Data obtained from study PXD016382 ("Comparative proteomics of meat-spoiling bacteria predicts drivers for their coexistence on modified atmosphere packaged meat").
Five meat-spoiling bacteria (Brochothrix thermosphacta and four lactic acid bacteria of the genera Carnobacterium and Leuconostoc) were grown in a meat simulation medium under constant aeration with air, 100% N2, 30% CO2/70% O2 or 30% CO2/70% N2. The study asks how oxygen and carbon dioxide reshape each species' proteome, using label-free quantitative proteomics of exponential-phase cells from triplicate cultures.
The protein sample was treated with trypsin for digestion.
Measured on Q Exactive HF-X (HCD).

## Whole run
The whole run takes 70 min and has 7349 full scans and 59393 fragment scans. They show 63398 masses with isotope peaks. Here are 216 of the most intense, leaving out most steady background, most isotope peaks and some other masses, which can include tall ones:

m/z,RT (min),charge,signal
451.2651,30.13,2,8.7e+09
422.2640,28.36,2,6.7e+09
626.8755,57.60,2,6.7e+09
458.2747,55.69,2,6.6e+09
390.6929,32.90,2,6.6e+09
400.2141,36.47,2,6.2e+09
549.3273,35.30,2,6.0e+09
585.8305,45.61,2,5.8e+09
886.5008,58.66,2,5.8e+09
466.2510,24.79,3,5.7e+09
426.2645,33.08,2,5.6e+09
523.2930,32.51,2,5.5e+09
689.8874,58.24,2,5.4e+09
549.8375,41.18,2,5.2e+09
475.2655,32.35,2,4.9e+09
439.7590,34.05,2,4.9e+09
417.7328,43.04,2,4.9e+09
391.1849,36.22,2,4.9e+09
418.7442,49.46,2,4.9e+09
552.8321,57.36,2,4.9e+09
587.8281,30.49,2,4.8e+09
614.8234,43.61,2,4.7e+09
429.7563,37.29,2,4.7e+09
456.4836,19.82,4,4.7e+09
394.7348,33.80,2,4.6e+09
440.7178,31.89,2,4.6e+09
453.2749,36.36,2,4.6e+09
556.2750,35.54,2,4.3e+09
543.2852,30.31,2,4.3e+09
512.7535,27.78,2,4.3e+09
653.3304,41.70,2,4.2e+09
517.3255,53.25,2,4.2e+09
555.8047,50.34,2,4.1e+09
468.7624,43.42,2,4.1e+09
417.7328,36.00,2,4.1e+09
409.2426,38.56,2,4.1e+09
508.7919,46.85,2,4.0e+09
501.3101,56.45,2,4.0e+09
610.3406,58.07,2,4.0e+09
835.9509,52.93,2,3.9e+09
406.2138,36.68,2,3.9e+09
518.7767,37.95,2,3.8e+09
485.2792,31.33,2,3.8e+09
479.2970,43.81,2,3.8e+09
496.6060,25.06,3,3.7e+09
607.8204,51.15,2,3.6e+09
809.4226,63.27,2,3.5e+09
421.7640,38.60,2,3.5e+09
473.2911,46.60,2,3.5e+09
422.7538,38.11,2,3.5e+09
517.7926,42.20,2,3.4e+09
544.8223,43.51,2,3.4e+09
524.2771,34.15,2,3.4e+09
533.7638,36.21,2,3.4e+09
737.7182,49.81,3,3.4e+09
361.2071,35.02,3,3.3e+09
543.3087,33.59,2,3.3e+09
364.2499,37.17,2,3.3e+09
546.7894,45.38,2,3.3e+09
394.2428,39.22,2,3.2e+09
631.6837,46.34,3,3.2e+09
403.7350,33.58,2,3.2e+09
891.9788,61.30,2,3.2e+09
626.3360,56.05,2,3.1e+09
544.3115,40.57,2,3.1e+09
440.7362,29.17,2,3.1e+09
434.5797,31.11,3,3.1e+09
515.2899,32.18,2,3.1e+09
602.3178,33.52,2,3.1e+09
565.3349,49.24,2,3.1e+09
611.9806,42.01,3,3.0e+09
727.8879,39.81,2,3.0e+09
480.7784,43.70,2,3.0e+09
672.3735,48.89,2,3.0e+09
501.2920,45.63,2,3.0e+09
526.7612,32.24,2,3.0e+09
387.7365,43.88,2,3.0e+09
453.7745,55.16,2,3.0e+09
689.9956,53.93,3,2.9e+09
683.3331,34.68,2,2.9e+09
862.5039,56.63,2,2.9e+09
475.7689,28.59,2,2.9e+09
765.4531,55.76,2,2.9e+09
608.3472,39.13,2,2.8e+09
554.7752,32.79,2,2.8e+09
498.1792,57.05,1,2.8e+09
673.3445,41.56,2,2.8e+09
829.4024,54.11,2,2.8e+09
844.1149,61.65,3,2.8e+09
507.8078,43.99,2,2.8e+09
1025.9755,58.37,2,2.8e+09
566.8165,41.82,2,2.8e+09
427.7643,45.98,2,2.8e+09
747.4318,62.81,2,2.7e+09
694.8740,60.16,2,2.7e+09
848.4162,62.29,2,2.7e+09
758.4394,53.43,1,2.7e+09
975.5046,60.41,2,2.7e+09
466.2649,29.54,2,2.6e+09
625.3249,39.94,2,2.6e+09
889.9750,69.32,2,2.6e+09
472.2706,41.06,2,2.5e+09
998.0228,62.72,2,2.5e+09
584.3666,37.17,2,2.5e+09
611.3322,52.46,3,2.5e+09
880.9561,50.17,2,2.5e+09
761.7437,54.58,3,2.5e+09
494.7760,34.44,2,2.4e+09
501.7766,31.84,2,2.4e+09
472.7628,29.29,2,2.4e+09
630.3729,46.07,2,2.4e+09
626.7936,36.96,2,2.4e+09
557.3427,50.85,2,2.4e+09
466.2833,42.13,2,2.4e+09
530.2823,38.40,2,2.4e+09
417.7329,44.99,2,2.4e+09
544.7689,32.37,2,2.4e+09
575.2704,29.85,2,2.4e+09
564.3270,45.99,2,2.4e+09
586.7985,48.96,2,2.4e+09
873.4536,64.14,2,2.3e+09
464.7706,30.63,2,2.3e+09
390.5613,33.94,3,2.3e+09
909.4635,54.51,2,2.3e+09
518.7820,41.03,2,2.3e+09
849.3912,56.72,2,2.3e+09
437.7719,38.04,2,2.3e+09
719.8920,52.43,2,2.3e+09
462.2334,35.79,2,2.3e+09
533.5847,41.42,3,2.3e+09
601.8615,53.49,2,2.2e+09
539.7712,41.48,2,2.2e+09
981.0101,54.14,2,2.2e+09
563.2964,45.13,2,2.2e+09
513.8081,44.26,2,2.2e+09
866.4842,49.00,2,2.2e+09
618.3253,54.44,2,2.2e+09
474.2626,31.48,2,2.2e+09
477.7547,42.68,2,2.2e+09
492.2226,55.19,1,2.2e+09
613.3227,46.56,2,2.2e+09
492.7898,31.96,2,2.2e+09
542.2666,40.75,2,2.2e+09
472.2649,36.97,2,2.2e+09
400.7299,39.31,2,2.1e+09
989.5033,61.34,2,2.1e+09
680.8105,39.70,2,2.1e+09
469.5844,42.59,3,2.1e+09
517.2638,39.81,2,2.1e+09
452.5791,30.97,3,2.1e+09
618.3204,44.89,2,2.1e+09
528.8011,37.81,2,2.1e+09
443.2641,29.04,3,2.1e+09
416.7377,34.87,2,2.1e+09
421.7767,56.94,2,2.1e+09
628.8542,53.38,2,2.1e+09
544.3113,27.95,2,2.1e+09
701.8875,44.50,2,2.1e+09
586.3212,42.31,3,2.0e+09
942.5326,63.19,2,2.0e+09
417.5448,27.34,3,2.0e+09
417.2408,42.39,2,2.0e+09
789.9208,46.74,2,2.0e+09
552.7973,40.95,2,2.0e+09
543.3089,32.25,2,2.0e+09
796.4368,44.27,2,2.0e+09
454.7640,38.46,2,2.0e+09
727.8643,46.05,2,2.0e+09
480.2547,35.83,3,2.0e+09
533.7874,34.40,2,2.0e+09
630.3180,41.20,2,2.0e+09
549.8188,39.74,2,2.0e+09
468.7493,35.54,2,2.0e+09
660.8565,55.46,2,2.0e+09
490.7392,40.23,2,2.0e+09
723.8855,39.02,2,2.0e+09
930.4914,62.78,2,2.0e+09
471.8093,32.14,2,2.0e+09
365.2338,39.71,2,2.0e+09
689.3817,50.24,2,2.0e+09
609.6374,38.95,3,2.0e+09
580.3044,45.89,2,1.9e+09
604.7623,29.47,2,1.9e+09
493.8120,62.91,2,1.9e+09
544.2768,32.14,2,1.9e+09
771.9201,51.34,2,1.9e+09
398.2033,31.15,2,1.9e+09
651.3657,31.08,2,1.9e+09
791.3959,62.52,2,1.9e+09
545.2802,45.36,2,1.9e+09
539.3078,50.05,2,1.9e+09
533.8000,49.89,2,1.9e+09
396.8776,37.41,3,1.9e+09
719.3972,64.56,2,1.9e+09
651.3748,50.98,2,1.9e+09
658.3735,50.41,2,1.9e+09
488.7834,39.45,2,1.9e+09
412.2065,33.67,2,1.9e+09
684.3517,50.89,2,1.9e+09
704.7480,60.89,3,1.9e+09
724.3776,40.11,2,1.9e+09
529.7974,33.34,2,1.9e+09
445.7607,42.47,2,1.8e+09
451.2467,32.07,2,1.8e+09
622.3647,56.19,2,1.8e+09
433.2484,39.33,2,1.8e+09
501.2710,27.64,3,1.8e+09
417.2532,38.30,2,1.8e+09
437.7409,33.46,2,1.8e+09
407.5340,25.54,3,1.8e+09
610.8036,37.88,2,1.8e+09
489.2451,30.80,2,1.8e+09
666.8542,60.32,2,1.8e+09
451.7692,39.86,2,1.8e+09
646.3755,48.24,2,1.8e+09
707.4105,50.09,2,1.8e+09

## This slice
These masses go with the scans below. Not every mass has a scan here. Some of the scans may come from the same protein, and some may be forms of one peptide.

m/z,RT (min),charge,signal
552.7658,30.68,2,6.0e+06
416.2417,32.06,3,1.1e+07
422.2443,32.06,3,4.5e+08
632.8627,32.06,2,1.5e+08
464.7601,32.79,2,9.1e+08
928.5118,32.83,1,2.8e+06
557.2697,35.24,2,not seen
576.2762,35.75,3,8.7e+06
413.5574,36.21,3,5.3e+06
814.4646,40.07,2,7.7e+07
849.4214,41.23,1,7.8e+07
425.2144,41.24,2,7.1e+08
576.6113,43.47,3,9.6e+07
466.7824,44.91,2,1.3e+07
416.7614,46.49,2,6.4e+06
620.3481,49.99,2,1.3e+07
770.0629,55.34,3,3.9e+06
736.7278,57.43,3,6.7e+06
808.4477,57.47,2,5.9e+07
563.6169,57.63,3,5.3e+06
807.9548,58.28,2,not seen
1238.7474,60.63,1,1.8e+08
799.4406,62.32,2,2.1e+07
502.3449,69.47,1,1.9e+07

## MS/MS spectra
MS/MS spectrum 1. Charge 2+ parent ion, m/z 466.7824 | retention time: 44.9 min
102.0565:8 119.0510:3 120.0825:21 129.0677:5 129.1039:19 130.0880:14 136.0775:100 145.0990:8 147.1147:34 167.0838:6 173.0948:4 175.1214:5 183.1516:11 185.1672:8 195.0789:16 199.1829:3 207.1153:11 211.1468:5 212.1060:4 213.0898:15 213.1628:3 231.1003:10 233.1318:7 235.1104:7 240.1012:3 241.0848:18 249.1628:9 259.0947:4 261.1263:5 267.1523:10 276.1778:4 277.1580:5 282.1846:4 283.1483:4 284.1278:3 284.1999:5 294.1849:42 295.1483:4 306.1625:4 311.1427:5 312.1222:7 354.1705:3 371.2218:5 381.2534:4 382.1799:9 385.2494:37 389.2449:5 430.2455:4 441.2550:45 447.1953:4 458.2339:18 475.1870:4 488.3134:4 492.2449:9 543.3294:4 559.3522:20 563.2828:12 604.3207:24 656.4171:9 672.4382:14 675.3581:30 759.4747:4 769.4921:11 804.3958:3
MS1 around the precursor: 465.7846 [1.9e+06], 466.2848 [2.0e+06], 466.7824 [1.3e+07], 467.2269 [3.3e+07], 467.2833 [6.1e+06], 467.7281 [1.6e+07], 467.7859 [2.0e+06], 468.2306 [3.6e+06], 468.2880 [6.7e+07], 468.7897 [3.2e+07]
Putative peptide: YPIAVLEK
Est. probability: 99%
Also possible: none close
From: Bifunctional lysylphosphatidylglycerol flippase/synthetase MprF (mprF, A0A9Q3SZ92)
Fragment annotation:
102.0565 immonium E
129.1039 y1-H2O
130.0880 y1-NH3
136.0775 immonium Y
147.1147 y1
233.1318 a2
261.1263 b2
282.1846 int PIA
284.1999 int IAV
381.2534 int PIAV
385.2494 y7^2
389.2449 y3
488.3134 y4
559.3522 y5
672.4382 y6
769.4921 y7

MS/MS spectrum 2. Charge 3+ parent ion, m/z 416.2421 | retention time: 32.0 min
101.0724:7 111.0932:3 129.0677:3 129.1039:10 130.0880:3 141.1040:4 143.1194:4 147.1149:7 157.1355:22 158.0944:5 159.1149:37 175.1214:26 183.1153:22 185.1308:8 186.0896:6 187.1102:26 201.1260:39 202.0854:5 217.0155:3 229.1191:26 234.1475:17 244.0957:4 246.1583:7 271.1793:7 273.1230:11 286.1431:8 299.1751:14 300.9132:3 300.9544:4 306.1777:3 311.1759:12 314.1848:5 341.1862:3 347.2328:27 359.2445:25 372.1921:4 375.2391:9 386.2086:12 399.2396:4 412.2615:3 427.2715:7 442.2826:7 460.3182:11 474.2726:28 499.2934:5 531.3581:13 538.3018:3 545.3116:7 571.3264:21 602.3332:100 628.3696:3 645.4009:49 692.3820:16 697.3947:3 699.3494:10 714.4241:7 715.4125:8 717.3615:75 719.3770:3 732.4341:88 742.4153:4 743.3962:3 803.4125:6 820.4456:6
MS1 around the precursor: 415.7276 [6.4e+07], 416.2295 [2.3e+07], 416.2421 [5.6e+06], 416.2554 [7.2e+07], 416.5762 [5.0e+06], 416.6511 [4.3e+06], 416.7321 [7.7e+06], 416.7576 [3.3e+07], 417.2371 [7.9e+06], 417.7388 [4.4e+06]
Putative peptide: KGAGIQAT(-18.01)YTVR
Est. probability: 40%
Also possible: anything else (60%)
From: Large ribosomal subunit protein bL19 (rplS, A0A9Q3T089), if the peptide is right
Fragment annotation:
101.0724 immonium Q
158.0944 y1-NH3
175.1214 y1
311.1759 y5^2
314.1848 b4
375.2391 y3
427.2715 b5
538.3018 y4
692.3820 y6
803.4125 y7-NH3
820.4456 y7

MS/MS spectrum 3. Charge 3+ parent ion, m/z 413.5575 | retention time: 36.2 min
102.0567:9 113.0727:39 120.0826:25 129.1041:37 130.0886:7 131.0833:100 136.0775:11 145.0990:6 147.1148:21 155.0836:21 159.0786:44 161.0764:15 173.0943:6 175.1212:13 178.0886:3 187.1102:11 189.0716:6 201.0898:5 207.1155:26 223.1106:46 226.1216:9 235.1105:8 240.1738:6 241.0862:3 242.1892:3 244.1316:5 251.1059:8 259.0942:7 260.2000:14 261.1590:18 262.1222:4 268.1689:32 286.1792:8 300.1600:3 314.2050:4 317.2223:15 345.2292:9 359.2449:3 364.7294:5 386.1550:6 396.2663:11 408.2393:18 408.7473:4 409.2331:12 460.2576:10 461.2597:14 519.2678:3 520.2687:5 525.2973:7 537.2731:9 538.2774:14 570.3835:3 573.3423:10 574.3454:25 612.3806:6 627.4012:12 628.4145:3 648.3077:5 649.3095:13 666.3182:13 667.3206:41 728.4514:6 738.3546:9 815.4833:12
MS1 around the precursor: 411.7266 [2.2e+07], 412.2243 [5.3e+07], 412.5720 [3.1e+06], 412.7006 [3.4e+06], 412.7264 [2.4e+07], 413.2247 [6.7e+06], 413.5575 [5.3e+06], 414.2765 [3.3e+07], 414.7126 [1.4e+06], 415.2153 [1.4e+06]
Putative peptide: GMSFSTGGPIKR picked at isotope +1
Est. probability: 85%
Also possible: anything else (15%)
From: Energy-coupling factor transporter transmembrane protein EcfT (ecfT, A0A9Q3SWX9)
Fragment annotation:
120.0826 immonium F
161.0764 a2
175.1212 y1
189.0716 b2
314.2050 y6^2
364.7294 y7^2
525.2973 y10^2
570.3835 y5
627.4012 y6
728.4514 y7
815.4833 y8

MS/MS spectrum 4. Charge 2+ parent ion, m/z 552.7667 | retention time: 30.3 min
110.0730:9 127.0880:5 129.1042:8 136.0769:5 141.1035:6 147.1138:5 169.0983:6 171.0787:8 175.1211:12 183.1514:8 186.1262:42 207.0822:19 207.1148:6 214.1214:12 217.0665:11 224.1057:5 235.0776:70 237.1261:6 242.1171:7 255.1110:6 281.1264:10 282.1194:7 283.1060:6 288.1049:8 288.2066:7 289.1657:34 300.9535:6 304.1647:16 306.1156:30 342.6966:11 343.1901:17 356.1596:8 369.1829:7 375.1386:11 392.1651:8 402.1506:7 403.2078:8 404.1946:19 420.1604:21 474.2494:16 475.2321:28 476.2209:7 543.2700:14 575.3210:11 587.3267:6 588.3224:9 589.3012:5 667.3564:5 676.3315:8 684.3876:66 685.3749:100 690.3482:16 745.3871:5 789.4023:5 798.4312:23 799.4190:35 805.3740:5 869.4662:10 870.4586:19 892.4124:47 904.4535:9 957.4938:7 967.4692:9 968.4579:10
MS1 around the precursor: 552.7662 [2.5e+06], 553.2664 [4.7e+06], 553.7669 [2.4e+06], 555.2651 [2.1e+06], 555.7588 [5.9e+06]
Putative peptide: not identified

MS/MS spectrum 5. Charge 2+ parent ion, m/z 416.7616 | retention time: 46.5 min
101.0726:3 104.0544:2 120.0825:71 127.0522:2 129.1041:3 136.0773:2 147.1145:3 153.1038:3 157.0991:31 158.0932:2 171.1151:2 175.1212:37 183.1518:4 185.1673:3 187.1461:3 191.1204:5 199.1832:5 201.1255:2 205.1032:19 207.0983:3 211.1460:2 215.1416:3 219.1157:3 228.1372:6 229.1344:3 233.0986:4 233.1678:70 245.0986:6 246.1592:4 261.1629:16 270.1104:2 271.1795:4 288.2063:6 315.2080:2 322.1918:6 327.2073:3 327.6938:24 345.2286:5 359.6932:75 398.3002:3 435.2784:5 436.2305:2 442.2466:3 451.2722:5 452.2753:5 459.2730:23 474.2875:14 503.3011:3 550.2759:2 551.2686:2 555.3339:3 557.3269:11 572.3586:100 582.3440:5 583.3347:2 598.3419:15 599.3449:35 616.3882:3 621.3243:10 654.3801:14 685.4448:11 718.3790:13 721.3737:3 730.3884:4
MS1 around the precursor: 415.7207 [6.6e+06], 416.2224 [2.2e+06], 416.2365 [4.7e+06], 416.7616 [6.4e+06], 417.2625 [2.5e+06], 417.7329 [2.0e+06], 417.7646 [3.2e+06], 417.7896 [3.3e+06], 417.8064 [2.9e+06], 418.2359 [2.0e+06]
Putative peptide: FILNVAR
Est. probability: 99%
Also possible: none close
From: FIG000605: protein co-occurring with transport systems (COG1739) (C122C_0190, A0A9Q3XSG8)
Fragment annotation:
120.0825 immonium F
158.0932 y1-NH3
171.1151 int VA
175.1212 y1
228.1372 int LN
229.1344 y2-NH3
233.1678 a2
246.1592 y2
261.1629 b2
327.2073 int LNV
345.2286 y3
442.2466 y4-NH3
459.2730 y4
555.3339 y5-NH3
572.3586 y5
685.4448 y6

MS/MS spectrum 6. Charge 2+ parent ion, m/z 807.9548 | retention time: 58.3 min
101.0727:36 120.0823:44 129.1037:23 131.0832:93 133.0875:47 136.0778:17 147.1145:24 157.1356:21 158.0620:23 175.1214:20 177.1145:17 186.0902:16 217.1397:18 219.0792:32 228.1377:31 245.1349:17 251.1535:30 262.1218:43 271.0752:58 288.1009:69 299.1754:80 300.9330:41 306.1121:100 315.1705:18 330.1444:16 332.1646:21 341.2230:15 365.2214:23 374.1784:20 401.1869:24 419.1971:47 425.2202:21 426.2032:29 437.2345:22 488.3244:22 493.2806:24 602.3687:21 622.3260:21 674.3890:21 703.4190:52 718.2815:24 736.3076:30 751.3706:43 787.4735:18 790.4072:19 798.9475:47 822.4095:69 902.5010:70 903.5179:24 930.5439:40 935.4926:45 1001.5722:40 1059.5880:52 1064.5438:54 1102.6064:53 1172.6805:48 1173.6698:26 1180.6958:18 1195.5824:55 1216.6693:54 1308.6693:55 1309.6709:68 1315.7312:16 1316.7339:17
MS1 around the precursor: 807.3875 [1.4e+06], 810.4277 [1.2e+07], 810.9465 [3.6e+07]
Putative peptide: QNSILENITSVQLR
Est. probability: 98%
Also possible: none close
From: Large ribosomal subunit protein bL19 (rplS, A0A9Q3T089)
Fragment annotation:
101.0727 a1
175.1214 y1
330.1444 b3
425.2202 b4-H2O
426.2032 b4-NH3
602.3687 y5
703.4190 y6
798.9475 precursor-H2O^2
930.5439 y8
1059.5880 y9
1172.6805 y10
1309.6709 b12-H2O

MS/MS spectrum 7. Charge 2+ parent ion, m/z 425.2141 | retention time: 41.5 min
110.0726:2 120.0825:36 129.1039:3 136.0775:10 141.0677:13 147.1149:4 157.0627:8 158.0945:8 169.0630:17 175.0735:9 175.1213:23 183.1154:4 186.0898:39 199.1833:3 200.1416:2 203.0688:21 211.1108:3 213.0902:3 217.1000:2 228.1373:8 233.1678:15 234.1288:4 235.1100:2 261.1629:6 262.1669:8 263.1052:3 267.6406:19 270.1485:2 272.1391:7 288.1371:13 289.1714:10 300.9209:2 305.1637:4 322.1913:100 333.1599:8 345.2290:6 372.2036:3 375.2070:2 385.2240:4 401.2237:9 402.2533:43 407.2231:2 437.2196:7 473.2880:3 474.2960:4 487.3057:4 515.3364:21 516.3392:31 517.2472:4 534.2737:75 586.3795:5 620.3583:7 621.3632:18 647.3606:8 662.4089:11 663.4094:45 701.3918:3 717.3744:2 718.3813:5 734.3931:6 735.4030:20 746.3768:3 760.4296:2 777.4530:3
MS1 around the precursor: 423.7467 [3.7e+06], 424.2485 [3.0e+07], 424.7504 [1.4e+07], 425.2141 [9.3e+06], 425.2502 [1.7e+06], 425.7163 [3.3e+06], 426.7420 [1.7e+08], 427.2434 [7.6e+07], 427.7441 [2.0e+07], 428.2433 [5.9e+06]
Putative peptide: SDIPDFR
Est. probability: 99%
Also possible: none close
From: Large ribosomal subunit protein bL19 (rplS, A0A9Q3T089)
Fragment annotation:
120.0825 immonium F
158.0945 y1-NH3
175.0735 a2
175.1213 y1
203.0688 b2
213.0902 int PD
235.1100 int DF-CO
263.1052 int DF
267.6406 y4^2
305.1637 y2-NH3
322.1913 y2
437.2196 y3
517.2472 y4-NH3
534.2737 y4
647.3606 y5

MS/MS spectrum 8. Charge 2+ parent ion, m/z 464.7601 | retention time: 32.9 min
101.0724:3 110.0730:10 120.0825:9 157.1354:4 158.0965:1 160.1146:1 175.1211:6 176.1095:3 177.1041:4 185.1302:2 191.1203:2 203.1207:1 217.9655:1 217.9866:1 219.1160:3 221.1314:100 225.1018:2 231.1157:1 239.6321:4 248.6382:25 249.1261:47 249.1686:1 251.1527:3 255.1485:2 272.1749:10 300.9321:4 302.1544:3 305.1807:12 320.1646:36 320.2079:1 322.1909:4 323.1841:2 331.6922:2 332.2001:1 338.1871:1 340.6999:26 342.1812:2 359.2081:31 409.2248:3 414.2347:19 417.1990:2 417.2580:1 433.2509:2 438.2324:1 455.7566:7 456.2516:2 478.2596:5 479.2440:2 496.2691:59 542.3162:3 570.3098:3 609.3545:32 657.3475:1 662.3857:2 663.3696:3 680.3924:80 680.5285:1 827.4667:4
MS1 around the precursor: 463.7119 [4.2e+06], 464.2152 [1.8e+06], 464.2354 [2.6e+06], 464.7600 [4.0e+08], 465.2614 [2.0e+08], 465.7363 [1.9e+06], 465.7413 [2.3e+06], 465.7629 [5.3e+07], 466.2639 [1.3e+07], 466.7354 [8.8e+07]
Putative peptide: TFALHSPR
Est. probability: 99%
Also possible: none close
From: Large ribosomal subunit protein bL19 (rplS, A0A9Q3T089)
Fragment annotation:
110.0730 immonium H
120.0825 immonium F
157.1354 int AL-CO
158.0965 y1-NH3
175.1211 y1
185.1302 int AL
191.1203 int FA-CO
219.1160 int FA
221.1314 a2
225.1018 int HS
231.1157 b2-H2O
239.6321 y4-H2O^2
248.6382 y4^2
249.1261 b2
251.1527 int LH
255.1485 y2-NH3
272.1749 y2
302.1544 b3-H2O
305.1807 y5^2
320.1646 b3
322.1909 int ALH
331.6922 y6-H2O^2
332.2001 int FAL
338.1871 int LHS
340.6999 y6^2
342.1812 y3-NH3
359.2081 y3
409.2248 int ALHS
414.2347 y7^2
433.2509 b4
455.7566 precursor-H2O^2
478.2596 y4-H2O
479.2440 y4-NH3
496.2691 y4
542.3162 a5
570.3098 b5
609.3545 y5
657.3475 b6
662.3857 y6-H2O
663.3696 y6-NH3
680.3924 y6
827.4667 y7

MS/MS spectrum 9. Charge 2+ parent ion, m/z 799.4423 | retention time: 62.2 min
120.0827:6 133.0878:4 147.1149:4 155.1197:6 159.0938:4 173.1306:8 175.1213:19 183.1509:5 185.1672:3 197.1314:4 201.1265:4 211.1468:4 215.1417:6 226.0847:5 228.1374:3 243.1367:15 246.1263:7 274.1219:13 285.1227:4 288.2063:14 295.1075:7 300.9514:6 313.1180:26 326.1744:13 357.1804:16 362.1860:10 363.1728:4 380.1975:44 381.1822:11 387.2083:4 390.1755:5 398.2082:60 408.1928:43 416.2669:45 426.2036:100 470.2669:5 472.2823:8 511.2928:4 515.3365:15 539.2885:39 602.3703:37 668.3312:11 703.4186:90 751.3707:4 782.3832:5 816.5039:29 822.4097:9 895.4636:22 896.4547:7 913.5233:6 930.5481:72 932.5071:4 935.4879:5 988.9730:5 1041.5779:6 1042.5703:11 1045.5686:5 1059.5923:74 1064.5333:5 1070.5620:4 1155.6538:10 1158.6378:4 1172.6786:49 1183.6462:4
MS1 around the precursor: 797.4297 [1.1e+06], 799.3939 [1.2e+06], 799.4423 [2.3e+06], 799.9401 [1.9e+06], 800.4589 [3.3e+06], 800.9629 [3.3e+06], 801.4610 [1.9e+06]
Compared with scan 6, this peptide measures about 17.02 Da lighter. The peaks in common include scan 6's y1, y5, y6, y8, y9 and y10. Moved by the same mass: that scan's b3 to 313.1180.
Putative peptide: (-17.03)-QNSILENITSVQLR
Est. probability: 99%
Also possible: none close
From: Large ribosomal subunit protein bL19 (rplS, A0A9Q3T089)
Fragment annotation:
173.1306 int SI-CO
175.1213 y1
197.1314 int IT-H2O
201.1265 int SI
215.1417 int IT
226.0847 b2
228.1374 int NI
243.1367 int LE
285.1227 a3
288.2063 y2
295.1075 b3-H2O
313.1180 b3
357.1804 int LEN
398.2082 a4
408.1928 b4-H2O
416.2669 y3
426.2036 b4
470.2669 int ILEN
511.2928 a5
515.3365 y4
539.2885 b5
602.3703 y5
668.3312 b6
703.4186 y6
782.3832 b7
816.5039 y7
895.4636 b8
913.5233 y8-NH3
930.5481 y8
1041.5779 y9-H2O
1042.5703 y9-NH3
1059.5923 y9
1155.6538 y10-NH3
1172.6786 y10

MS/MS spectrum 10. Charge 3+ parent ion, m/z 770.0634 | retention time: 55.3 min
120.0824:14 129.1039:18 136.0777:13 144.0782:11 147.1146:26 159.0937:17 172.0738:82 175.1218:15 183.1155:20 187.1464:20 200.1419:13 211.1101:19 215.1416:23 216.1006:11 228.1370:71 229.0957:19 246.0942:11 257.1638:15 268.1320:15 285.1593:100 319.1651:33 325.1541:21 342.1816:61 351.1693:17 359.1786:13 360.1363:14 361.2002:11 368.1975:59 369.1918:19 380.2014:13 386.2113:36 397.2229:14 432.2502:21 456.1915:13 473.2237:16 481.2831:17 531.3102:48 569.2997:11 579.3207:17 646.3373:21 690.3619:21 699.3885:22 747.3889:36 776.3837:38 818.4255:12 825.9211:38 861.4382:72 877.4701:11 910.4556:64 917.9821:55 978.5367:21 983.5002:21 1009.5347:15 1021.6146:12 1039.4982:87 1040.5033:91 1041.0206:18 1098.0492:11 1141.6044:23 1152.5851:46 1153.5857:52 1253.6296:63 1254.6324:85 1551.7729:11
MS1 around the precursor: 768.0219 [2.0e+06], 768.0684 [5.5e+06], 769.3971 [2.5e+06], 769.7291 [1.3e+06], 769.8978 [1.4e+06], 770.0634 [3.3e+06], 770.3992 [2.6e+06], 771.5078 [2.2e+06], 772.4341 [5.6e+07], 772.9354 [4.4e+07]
Putative peptide: LNNMLAVGDTHYTNLAFLGDK picked at isotope +1
Est. probability: 99%
Also possible: none close
From: Bifunctional lysylphosphatidylglycerol flippase/synthetase MprF (mprF, A0A9Q3SZ92)
Fragment annotation:
120.0824 immonium F
129.1039 y1-H2O
136.0777 immonium Y
147.1146 y1
200.1419 a2
211.1101 b2-NH3
216.1006 int TN
228.1370 b2
229.0957 int NN
246.0942 int NM
319.1651 y3
325.1541 b3-NH3
342.1816 b3
359.1786 int NML
360.1363 int NNM
432.2502 y4
473.2237 b4
579.3207 y5
690.3619 y12^2
776.3837 y14^2
825.9211 y15^2
861.4382 y16^2
910.4556 b9-H2O
917.9821 y17^2
978.5367 y9
983.5002 y18^2
1141.6044 y10
1551.7729 y14

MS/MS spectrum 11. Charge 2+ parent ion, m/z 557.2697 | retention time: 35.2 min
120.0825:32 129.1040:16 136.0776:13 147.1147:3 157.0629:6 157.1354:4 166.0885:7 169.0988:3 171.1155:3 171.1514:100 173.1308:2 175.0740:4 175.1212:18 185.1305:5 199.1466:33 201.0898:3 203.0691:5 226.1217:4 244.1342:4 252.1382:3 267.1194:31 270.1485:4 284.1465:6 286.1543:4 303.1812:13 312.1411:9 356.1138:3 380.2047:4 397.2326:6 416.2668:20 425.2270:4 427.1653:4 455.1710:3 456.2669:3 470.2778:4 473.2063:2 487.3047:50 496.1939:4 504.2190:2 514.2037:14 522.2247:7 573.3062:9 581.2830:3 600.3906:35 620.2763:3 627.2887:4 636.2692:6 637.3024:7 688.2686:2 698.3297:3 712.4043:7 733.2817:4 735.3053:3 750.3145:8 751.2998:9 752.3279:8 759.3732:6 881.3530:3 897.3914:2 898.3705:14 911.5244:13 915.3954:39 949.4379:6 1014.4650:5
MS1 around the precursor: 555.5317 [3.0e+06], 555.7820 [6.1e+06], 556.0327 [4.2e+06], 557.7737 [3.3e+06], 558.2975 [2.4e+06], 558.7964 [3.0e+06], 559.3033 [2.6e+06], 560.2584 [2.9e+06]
Putative peptide: VVYDKDNNF
Est. probability: 99%
Also possible: none close
From: Bifunctional lysylphosphatidylglycerol flippase/synthetase MprF (mprF, A0A9Q3SZ92)
Fragment annotation:
120.0825 immonium F
136.0776 immonium Y
166.0885 y1
171.1514 a2
199.1466 b2
244.1342 int DK
473.2063 int DKDN
522.2247 int YDKD
620.2763 y5-NH3
637.3024 y5
735.3053 y6-NH3
752.3279 y6
897.3914 y7-H2O
898.3705 y7-NH3
915.3954 y7
1014.4650 y8

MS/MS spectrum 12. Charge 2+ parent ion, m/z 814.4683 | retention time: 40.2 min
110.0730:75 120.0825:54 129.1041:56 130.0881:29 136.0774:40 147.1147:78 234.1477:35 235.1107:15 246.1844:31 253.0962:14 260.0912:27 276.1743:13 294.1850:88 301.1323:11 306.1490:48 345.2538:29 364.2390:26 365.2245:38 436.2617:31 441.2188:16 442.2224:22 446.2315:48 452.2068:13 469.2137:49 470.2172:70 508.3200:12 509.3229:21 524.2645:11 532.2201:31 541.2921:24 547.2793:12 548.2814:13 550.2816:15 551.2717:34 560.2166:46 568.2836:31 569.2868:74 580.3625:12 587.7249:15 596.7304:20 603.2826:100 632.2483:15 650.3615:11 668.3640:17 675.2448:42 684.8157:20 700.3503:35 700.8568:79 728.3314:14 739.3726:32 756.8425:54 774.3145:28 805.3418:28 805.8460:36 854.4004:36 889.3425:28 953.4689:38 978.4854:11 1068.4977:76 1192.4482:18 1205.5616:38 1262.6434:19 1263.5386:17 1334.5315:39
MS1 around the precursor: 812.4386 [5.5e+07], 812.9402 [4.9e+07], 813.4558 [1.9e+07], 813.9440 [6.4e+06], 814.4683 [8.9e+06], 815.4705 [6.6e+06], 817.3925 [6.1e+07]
Putative peptide: unidentified

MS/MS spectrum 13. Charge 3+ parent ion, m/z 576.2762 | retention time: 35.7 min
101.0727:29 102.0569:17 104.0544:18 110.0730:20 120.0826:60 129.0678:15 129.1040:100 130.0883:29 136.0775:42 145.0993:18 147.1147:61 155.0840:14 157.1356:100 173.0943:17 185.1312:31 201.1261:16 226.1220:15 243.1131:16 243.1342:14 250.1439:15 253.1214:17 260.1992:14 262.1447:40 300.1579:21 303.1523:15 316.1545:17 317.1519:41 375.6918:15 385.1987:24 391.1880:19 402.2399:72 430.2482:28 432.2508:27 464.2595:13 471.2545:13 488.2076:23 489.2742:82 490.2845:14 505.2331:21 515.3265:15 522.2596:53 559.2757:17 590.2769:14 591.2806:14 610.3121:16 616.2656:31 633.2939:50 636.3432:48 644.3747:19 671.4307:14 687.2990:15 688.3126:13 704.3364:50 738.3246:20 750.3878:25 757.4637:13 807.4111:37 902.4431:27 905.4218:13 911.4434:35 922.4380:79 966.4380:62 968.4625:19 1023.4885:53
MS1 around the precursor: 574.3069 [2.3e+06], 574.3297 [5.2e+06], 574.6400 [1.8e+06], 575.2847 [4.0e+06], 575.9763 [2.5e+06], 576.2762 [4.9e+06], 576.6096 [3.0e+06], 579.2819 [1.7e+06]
Putative peptide: unknown

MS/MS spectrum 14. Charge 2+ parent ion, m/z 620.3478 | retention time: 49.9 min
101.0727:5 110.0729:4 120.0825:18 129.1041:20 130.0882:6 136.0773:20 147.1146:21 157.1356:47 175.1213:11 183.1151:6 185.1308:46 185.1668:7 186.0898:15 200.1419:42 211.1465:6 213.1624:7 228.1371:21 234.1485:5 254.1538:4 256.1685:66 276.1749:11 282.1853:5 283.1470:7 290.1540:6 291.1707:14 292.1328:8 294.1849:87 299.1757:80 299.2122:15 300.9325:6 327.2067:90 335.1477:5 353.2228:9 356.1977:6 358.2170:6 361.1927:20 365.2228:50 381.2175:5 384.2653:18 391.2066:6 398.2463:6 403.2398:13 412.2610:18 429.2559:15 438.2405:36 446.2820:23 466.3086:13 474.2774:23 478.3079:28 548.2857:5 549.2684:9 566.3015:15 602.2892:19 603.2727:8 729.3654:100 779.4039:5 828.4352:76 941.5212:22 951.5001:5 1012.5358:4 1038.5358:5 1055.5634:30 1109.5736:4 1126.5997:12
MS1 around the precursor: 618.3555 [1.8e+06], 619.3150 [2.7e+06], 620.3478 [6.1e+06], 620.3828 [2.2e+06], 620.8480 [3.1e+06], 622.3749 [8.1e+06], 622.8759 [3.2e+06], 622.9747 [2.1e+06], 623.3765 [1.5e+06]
Putative peptide: LANLVYQFGSK
Est. probability: 99%
Also possible: none close
From: Bifunctional lysylphosphatidylglycerol flippase/synthetase MprF (mprF, A0A9Q3SZ92)
Fragment annotation:
101.0727 immonium Q
120.0825 immonium F
129.1041 y1-H2O
130.0882 y1-NH3
136.0773 immonium Y
147.1146 y1
157.1356 a2
185.1308 b2
185.1668 int LV-CO
186.0898 int AN
200.1419 int NL-CO
213.1624 int LV
228.1371 int NL
234.1485 y2
291.1707 y3
292.1328 int YQ
299.1757 b3
327.2067 int NLV
384.2653 a4
398.2463 int ANLV
412.2610 b4
438.2405 y4
548.2857 y5-H2O
549.2684 y5-NH3
566.3015 y5
729.3654 y6
828.4352 y7
941.5212 y8
1038.5358 y9-NH3
1055.5634 y9
1109.5736 y10-NH3
1126.5997 y10

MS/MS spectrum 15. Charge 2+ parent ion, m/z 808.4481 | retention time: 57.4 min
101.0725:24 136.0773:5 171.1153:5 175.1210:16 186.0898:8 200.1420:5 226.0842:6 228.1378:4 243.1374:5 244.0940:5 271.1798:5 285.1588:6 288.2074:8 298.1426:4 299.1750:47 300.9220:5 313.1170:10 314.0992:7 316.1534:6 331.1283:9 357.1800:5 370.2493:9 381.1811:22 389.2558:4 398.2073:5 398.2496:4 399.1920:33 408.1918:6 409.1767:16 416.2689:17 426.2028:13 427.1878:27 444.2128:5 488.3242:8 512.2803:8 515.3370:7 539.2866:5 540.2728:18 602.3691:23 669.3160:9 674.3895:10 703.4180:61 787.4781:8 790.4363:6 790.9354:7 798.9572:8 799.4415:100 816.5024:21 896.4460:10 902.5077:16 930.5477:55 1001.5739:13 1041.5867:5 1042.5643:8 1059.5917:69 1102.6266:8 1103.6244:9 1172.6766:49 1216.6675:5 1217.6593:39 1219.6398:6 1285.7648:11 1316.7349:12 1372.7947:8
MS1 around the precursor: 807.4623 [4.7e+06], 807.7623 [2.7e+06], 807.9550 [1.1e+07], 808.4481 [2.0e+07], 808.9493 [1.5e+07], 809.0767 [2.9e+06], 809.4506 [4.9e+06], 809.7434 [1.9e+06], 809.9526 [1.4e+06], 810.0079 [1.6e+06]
Compared with scan 6, the neutral mass is about 0.99 Da heavier. Recurring here: scan 6's y1, y5, y6, y8, y9 and y10. Moved by the same mass: scan 6's b3 to 331.1283.
Putative peptide: QN(+0.98)SILENITSVQLR
Est. probability: 99%
Also possible: none close
From: Large ribosomal subunit protein bL19 (rplS, A0A9Q3T089)
Fragment annotation:
101.0725 a1
175.1210 y1
200.1420 int NI-CO
226.0842 b2-H2O
228.1378 int NI
243.1374 int LE
244.0940 b2
271.1798 y2-NH3
288.2074 y2
298.1426 int N(+0.98)SI-H2O
313.1170 b3-H2O
314.0992 b3-NH3
316.1534 int N(+0.98)SI
331.1283 b3
357.1800 int LEN
416.2689 y3
426.2028 b4-H2O
427.1878 b4-NH3
444.2128 b4
515.3370 y4
539.2866 b5-H2O
540.2728 b5-NH3
602.3691 y5
669.3160 b6-NH3
703.4180 y6
799.4415 precursor-H2O^2
816.5024 y7
896.4460 b8-NH3
930.5477 y8
1041.5867 y9-H2O
1042.5643 y9-NH3
1059.5917 y9
1172.6766 y10
1285.7648 y11
1372.7947 y12

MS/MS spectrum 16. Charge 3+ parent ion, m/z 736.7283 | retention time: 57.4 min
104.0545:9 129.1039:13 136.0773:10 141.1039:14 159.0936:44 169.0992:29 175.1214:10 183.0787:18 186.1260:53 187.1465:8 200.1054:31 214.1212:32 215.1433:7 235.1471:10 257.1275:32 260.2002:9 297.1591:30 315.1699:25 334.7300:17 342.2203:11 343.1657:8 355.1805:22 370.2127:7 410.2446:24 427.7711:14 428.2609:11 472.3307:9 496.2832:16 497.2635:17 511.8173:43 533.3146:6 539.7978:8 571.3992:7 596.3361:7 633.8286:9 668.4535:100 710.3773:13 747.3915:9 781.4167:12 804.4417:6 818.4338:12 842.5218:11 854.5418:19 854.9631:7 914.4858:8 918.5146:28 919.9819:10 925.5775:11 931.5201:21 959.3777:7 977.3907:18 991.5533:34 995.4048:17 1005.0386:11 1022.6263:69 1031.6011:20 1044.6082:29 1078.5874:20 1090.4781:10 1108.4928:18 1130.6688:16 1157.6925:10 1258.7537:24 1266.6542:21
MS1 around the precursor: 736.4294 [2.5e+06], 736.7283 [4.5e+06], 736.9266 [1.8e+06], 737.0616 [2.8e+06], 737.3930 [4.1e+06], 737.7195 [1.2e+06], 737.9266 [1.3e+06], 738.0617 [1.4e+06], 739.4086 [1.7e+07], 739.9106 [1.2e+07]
Putative peptide: AQGLMTLNLGMSPLANVGQHR
Est. probability: 99%
Also possible: none close
From: Bifunctional lysylphosphatidylglycerol flippase/synthetase MprF (mprF, A0A9Q3SZ92)
Fragment annotation:
104.0545 immonium M
175.1214 y1
183.0787 b2-NH3
200.1054 b2
257.1275 b3
342.2203 a4
370.2127 b4
496.2832 y9^2
497.2635 y4
539.7978 y10^2
596.3361 y5
633.8286 y12^2
710.3773 y6
747.3915 y14^2
781.4167 y7
919.9819 y17^2
991.5533 y9
1005.0386 y19^2
1078.5874 y10
1266.6542 y12

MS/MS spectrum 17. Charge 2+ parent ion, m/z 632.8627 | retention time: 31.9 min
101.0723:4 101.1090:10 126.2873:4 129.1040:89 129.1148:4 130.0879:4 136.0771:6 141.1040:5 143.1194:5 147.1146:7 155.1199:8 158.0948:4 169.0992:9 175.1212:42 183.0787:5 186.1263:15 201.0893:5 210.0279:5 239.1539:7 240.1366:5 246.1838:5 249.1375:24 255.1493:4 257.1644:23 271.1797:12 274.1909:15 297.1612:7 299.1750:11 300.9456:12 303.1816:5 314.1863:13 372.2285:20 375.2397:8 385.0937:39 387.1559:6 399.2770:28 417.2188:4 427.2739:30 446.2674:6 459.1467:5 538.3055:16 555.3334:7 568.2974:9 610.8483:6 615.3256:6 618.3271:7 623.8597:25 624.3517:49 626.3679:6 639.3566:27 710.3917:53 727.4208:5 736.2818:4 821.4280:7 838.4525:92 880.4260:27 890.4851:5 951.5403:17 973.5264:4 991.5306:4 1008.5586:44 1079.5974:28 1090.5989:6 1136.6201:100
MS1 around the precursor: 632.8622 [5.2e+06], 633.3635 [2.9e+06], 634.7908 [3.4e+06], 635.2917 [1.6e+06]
Putative peptide: KGAGIQATYTVR
Est. probability: 99%
Also possible: none close
From: Large ribosomal subunit protein bL19 (rplS, A0A9Q3T089)
Fragment annotation:
101.0723 immonium Q
101.1090 a1
129.1148 immonium R
136.0771 immonium Y
158.0948 y1-NH3
169.0992 b2-NH3
175.1212 y1
186.1263 b2
239.1539 b3-H2O
240.1366 b3-NH3
257.1644 b3
274.1909 y2
297.1612 b4-NH3
299.1750 int GIQ
314.1863 b4
375.2397 y3
399.2770 a5
427.2739 b5
538.3055 y4
555.3334 b6
623.8597 precursor-H2O^2
624.3517 precursor-NH3^2
626.3679 b7
639.3566 y5
710.3917 y6
727.4208 b8
821.4280 y7-NH3
838.4525 y7
890.4851 b9
951.5403 y8
973.5264 b10-H2O
991.5306 b10
1008.5586 y9
1079.5974 y10
1090.5989 b11
1136.6201 y11

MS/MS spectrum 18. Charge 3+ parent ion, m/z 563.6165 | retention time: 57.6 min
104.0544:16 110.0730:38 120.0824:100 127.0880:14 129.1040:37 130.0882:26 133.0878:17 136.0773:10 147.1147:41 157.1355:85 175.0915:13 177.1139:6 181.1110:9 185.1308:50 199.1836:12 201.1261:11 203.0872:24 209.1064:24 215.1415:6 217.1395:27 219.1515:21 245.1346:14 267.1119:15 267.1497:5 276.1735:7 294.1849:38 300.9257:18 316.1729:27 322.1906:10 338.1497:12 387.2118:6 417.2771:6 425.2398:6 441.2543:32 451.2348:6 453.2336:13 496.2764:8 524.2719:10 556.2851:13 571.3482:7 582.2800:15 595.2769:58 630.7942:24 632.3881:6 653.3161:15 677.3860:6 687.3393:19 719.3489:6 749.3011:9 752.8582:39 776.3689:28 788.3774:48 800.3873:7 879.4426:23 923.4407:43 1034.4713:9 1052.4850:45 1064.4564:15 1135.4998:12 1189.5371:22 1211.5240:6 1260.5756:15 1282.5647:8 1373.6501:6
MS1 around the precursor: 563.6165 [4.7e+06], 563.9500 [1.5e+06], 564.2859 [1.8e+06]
Putative peptide: IAMLAHEFGYDFFK
Est. probability: 99%
Also possible: none close
From: Bifunctional lysylphosphatidylglycerol flippase/synthetase MprF (mprF, A0A9Q3SZ92)
Fragment annotation:
104.0544 immonium M
110.0730 immonium H
120.0824 immonium F
129.1040 y1-H2O
130.0882 y1-NH3
136.0773 immonium Y
147.1147 y1
157.1355 a2
175.0915 int AM-CO
181.1110 int AH-CO
185.1308 b2
203.0872 int AM
209.1064 int AH
217.1395 int ML-CO
245.1346 int ML
267.1119 int HE
276.1735 y2-H2O
294.1849 y2
316.1729 b3
322.1906 int LAH
338.1497 int AHE
387.2118 int AMLA
441.2543 y3
451.2348 int LAHE
453.2336 int MLAH
556.2851 y4
595.2769 y9^2
630.7942 y10^2
687.3393 y11^2
719.3489 y5
752.8582 y12^2
776.3689 y6
788.3774 y13^2
923.4407 y7
1034.4713 y8-H2O
1052.4850 y8
1189.5371 y9
1260.5756 y10

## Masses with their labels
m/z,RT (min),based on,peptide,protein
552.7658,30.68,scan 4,unlabelled,-
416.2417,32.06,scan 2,KGAGIQAT(-18.01)YTVR (only a guess),"rplS, if the peptide is right"
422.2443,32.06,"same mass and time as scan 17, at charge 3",KGAGIQATYTVR,rplS
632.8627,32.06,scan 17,KGAGIQATYTVR,rplS
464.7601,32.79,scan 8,TFALHSPR,rplS
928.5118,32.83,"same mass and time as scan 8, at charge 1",TFALHSPR,rplS
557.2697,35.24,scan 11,VVYDKDNNF,mprF
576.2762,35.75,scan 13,unlabelled,-
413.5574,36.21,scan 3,GMSFSTGGPIKR picked at isotope +1,ecfT
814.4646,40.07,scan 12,unlabelled,-
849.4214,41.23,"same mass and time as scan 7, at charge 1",SDIPDFR,rplS
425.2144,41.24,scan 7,SDIPDFR,rplS
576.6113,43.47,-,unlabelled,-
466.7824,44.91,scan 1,YPIAVLEK,mprF
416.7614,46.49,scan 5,FILNVAR,FIG000605: protein co-occurring with transport systems (COG1739) (A0A9Q3XSG8)
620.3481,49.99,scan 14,LANLVYQFGSK,mprF
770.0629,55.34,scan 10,LNNMLAVGDTHYTNLAFLGDK picked at isotope +1,mprF
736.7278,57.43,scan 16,AQGLMTLNLGMSPLANVGQHR,mprF
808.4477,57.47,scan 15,QN(+0.98)SILENITSVQLR,rplS
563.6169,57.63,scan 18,IAMLAHEFGYDFFK,mprF
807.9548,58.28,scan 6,QNSILENITSVQLR,rplS
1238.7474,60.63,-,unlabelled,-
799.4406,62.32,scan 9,(-17.03)-QNSILENITSVQLR,rplS
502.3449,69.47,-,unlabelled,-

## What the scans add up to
- Scans 1, 10, 11, 14, 16 and 18: 6 peptides of Bifunctional lysylphosphatidylglycerol flippase/synthetase MprF (mprF, A0A9Q3SZ92). These scans cover residues 518-538, 602-615, 695-702, 750-770, 778-788 and 842-850 of its 850 residues.
- Scans 6, 7, 8, 9, 15 and 17: 4 peptides of Large ribosomal subunit protein bL19 (rplS, A0A9Q3T089). These scans cover residues 3-23, 53-64 and 75-82 of its 119 residues. Scan 2 may belong here too.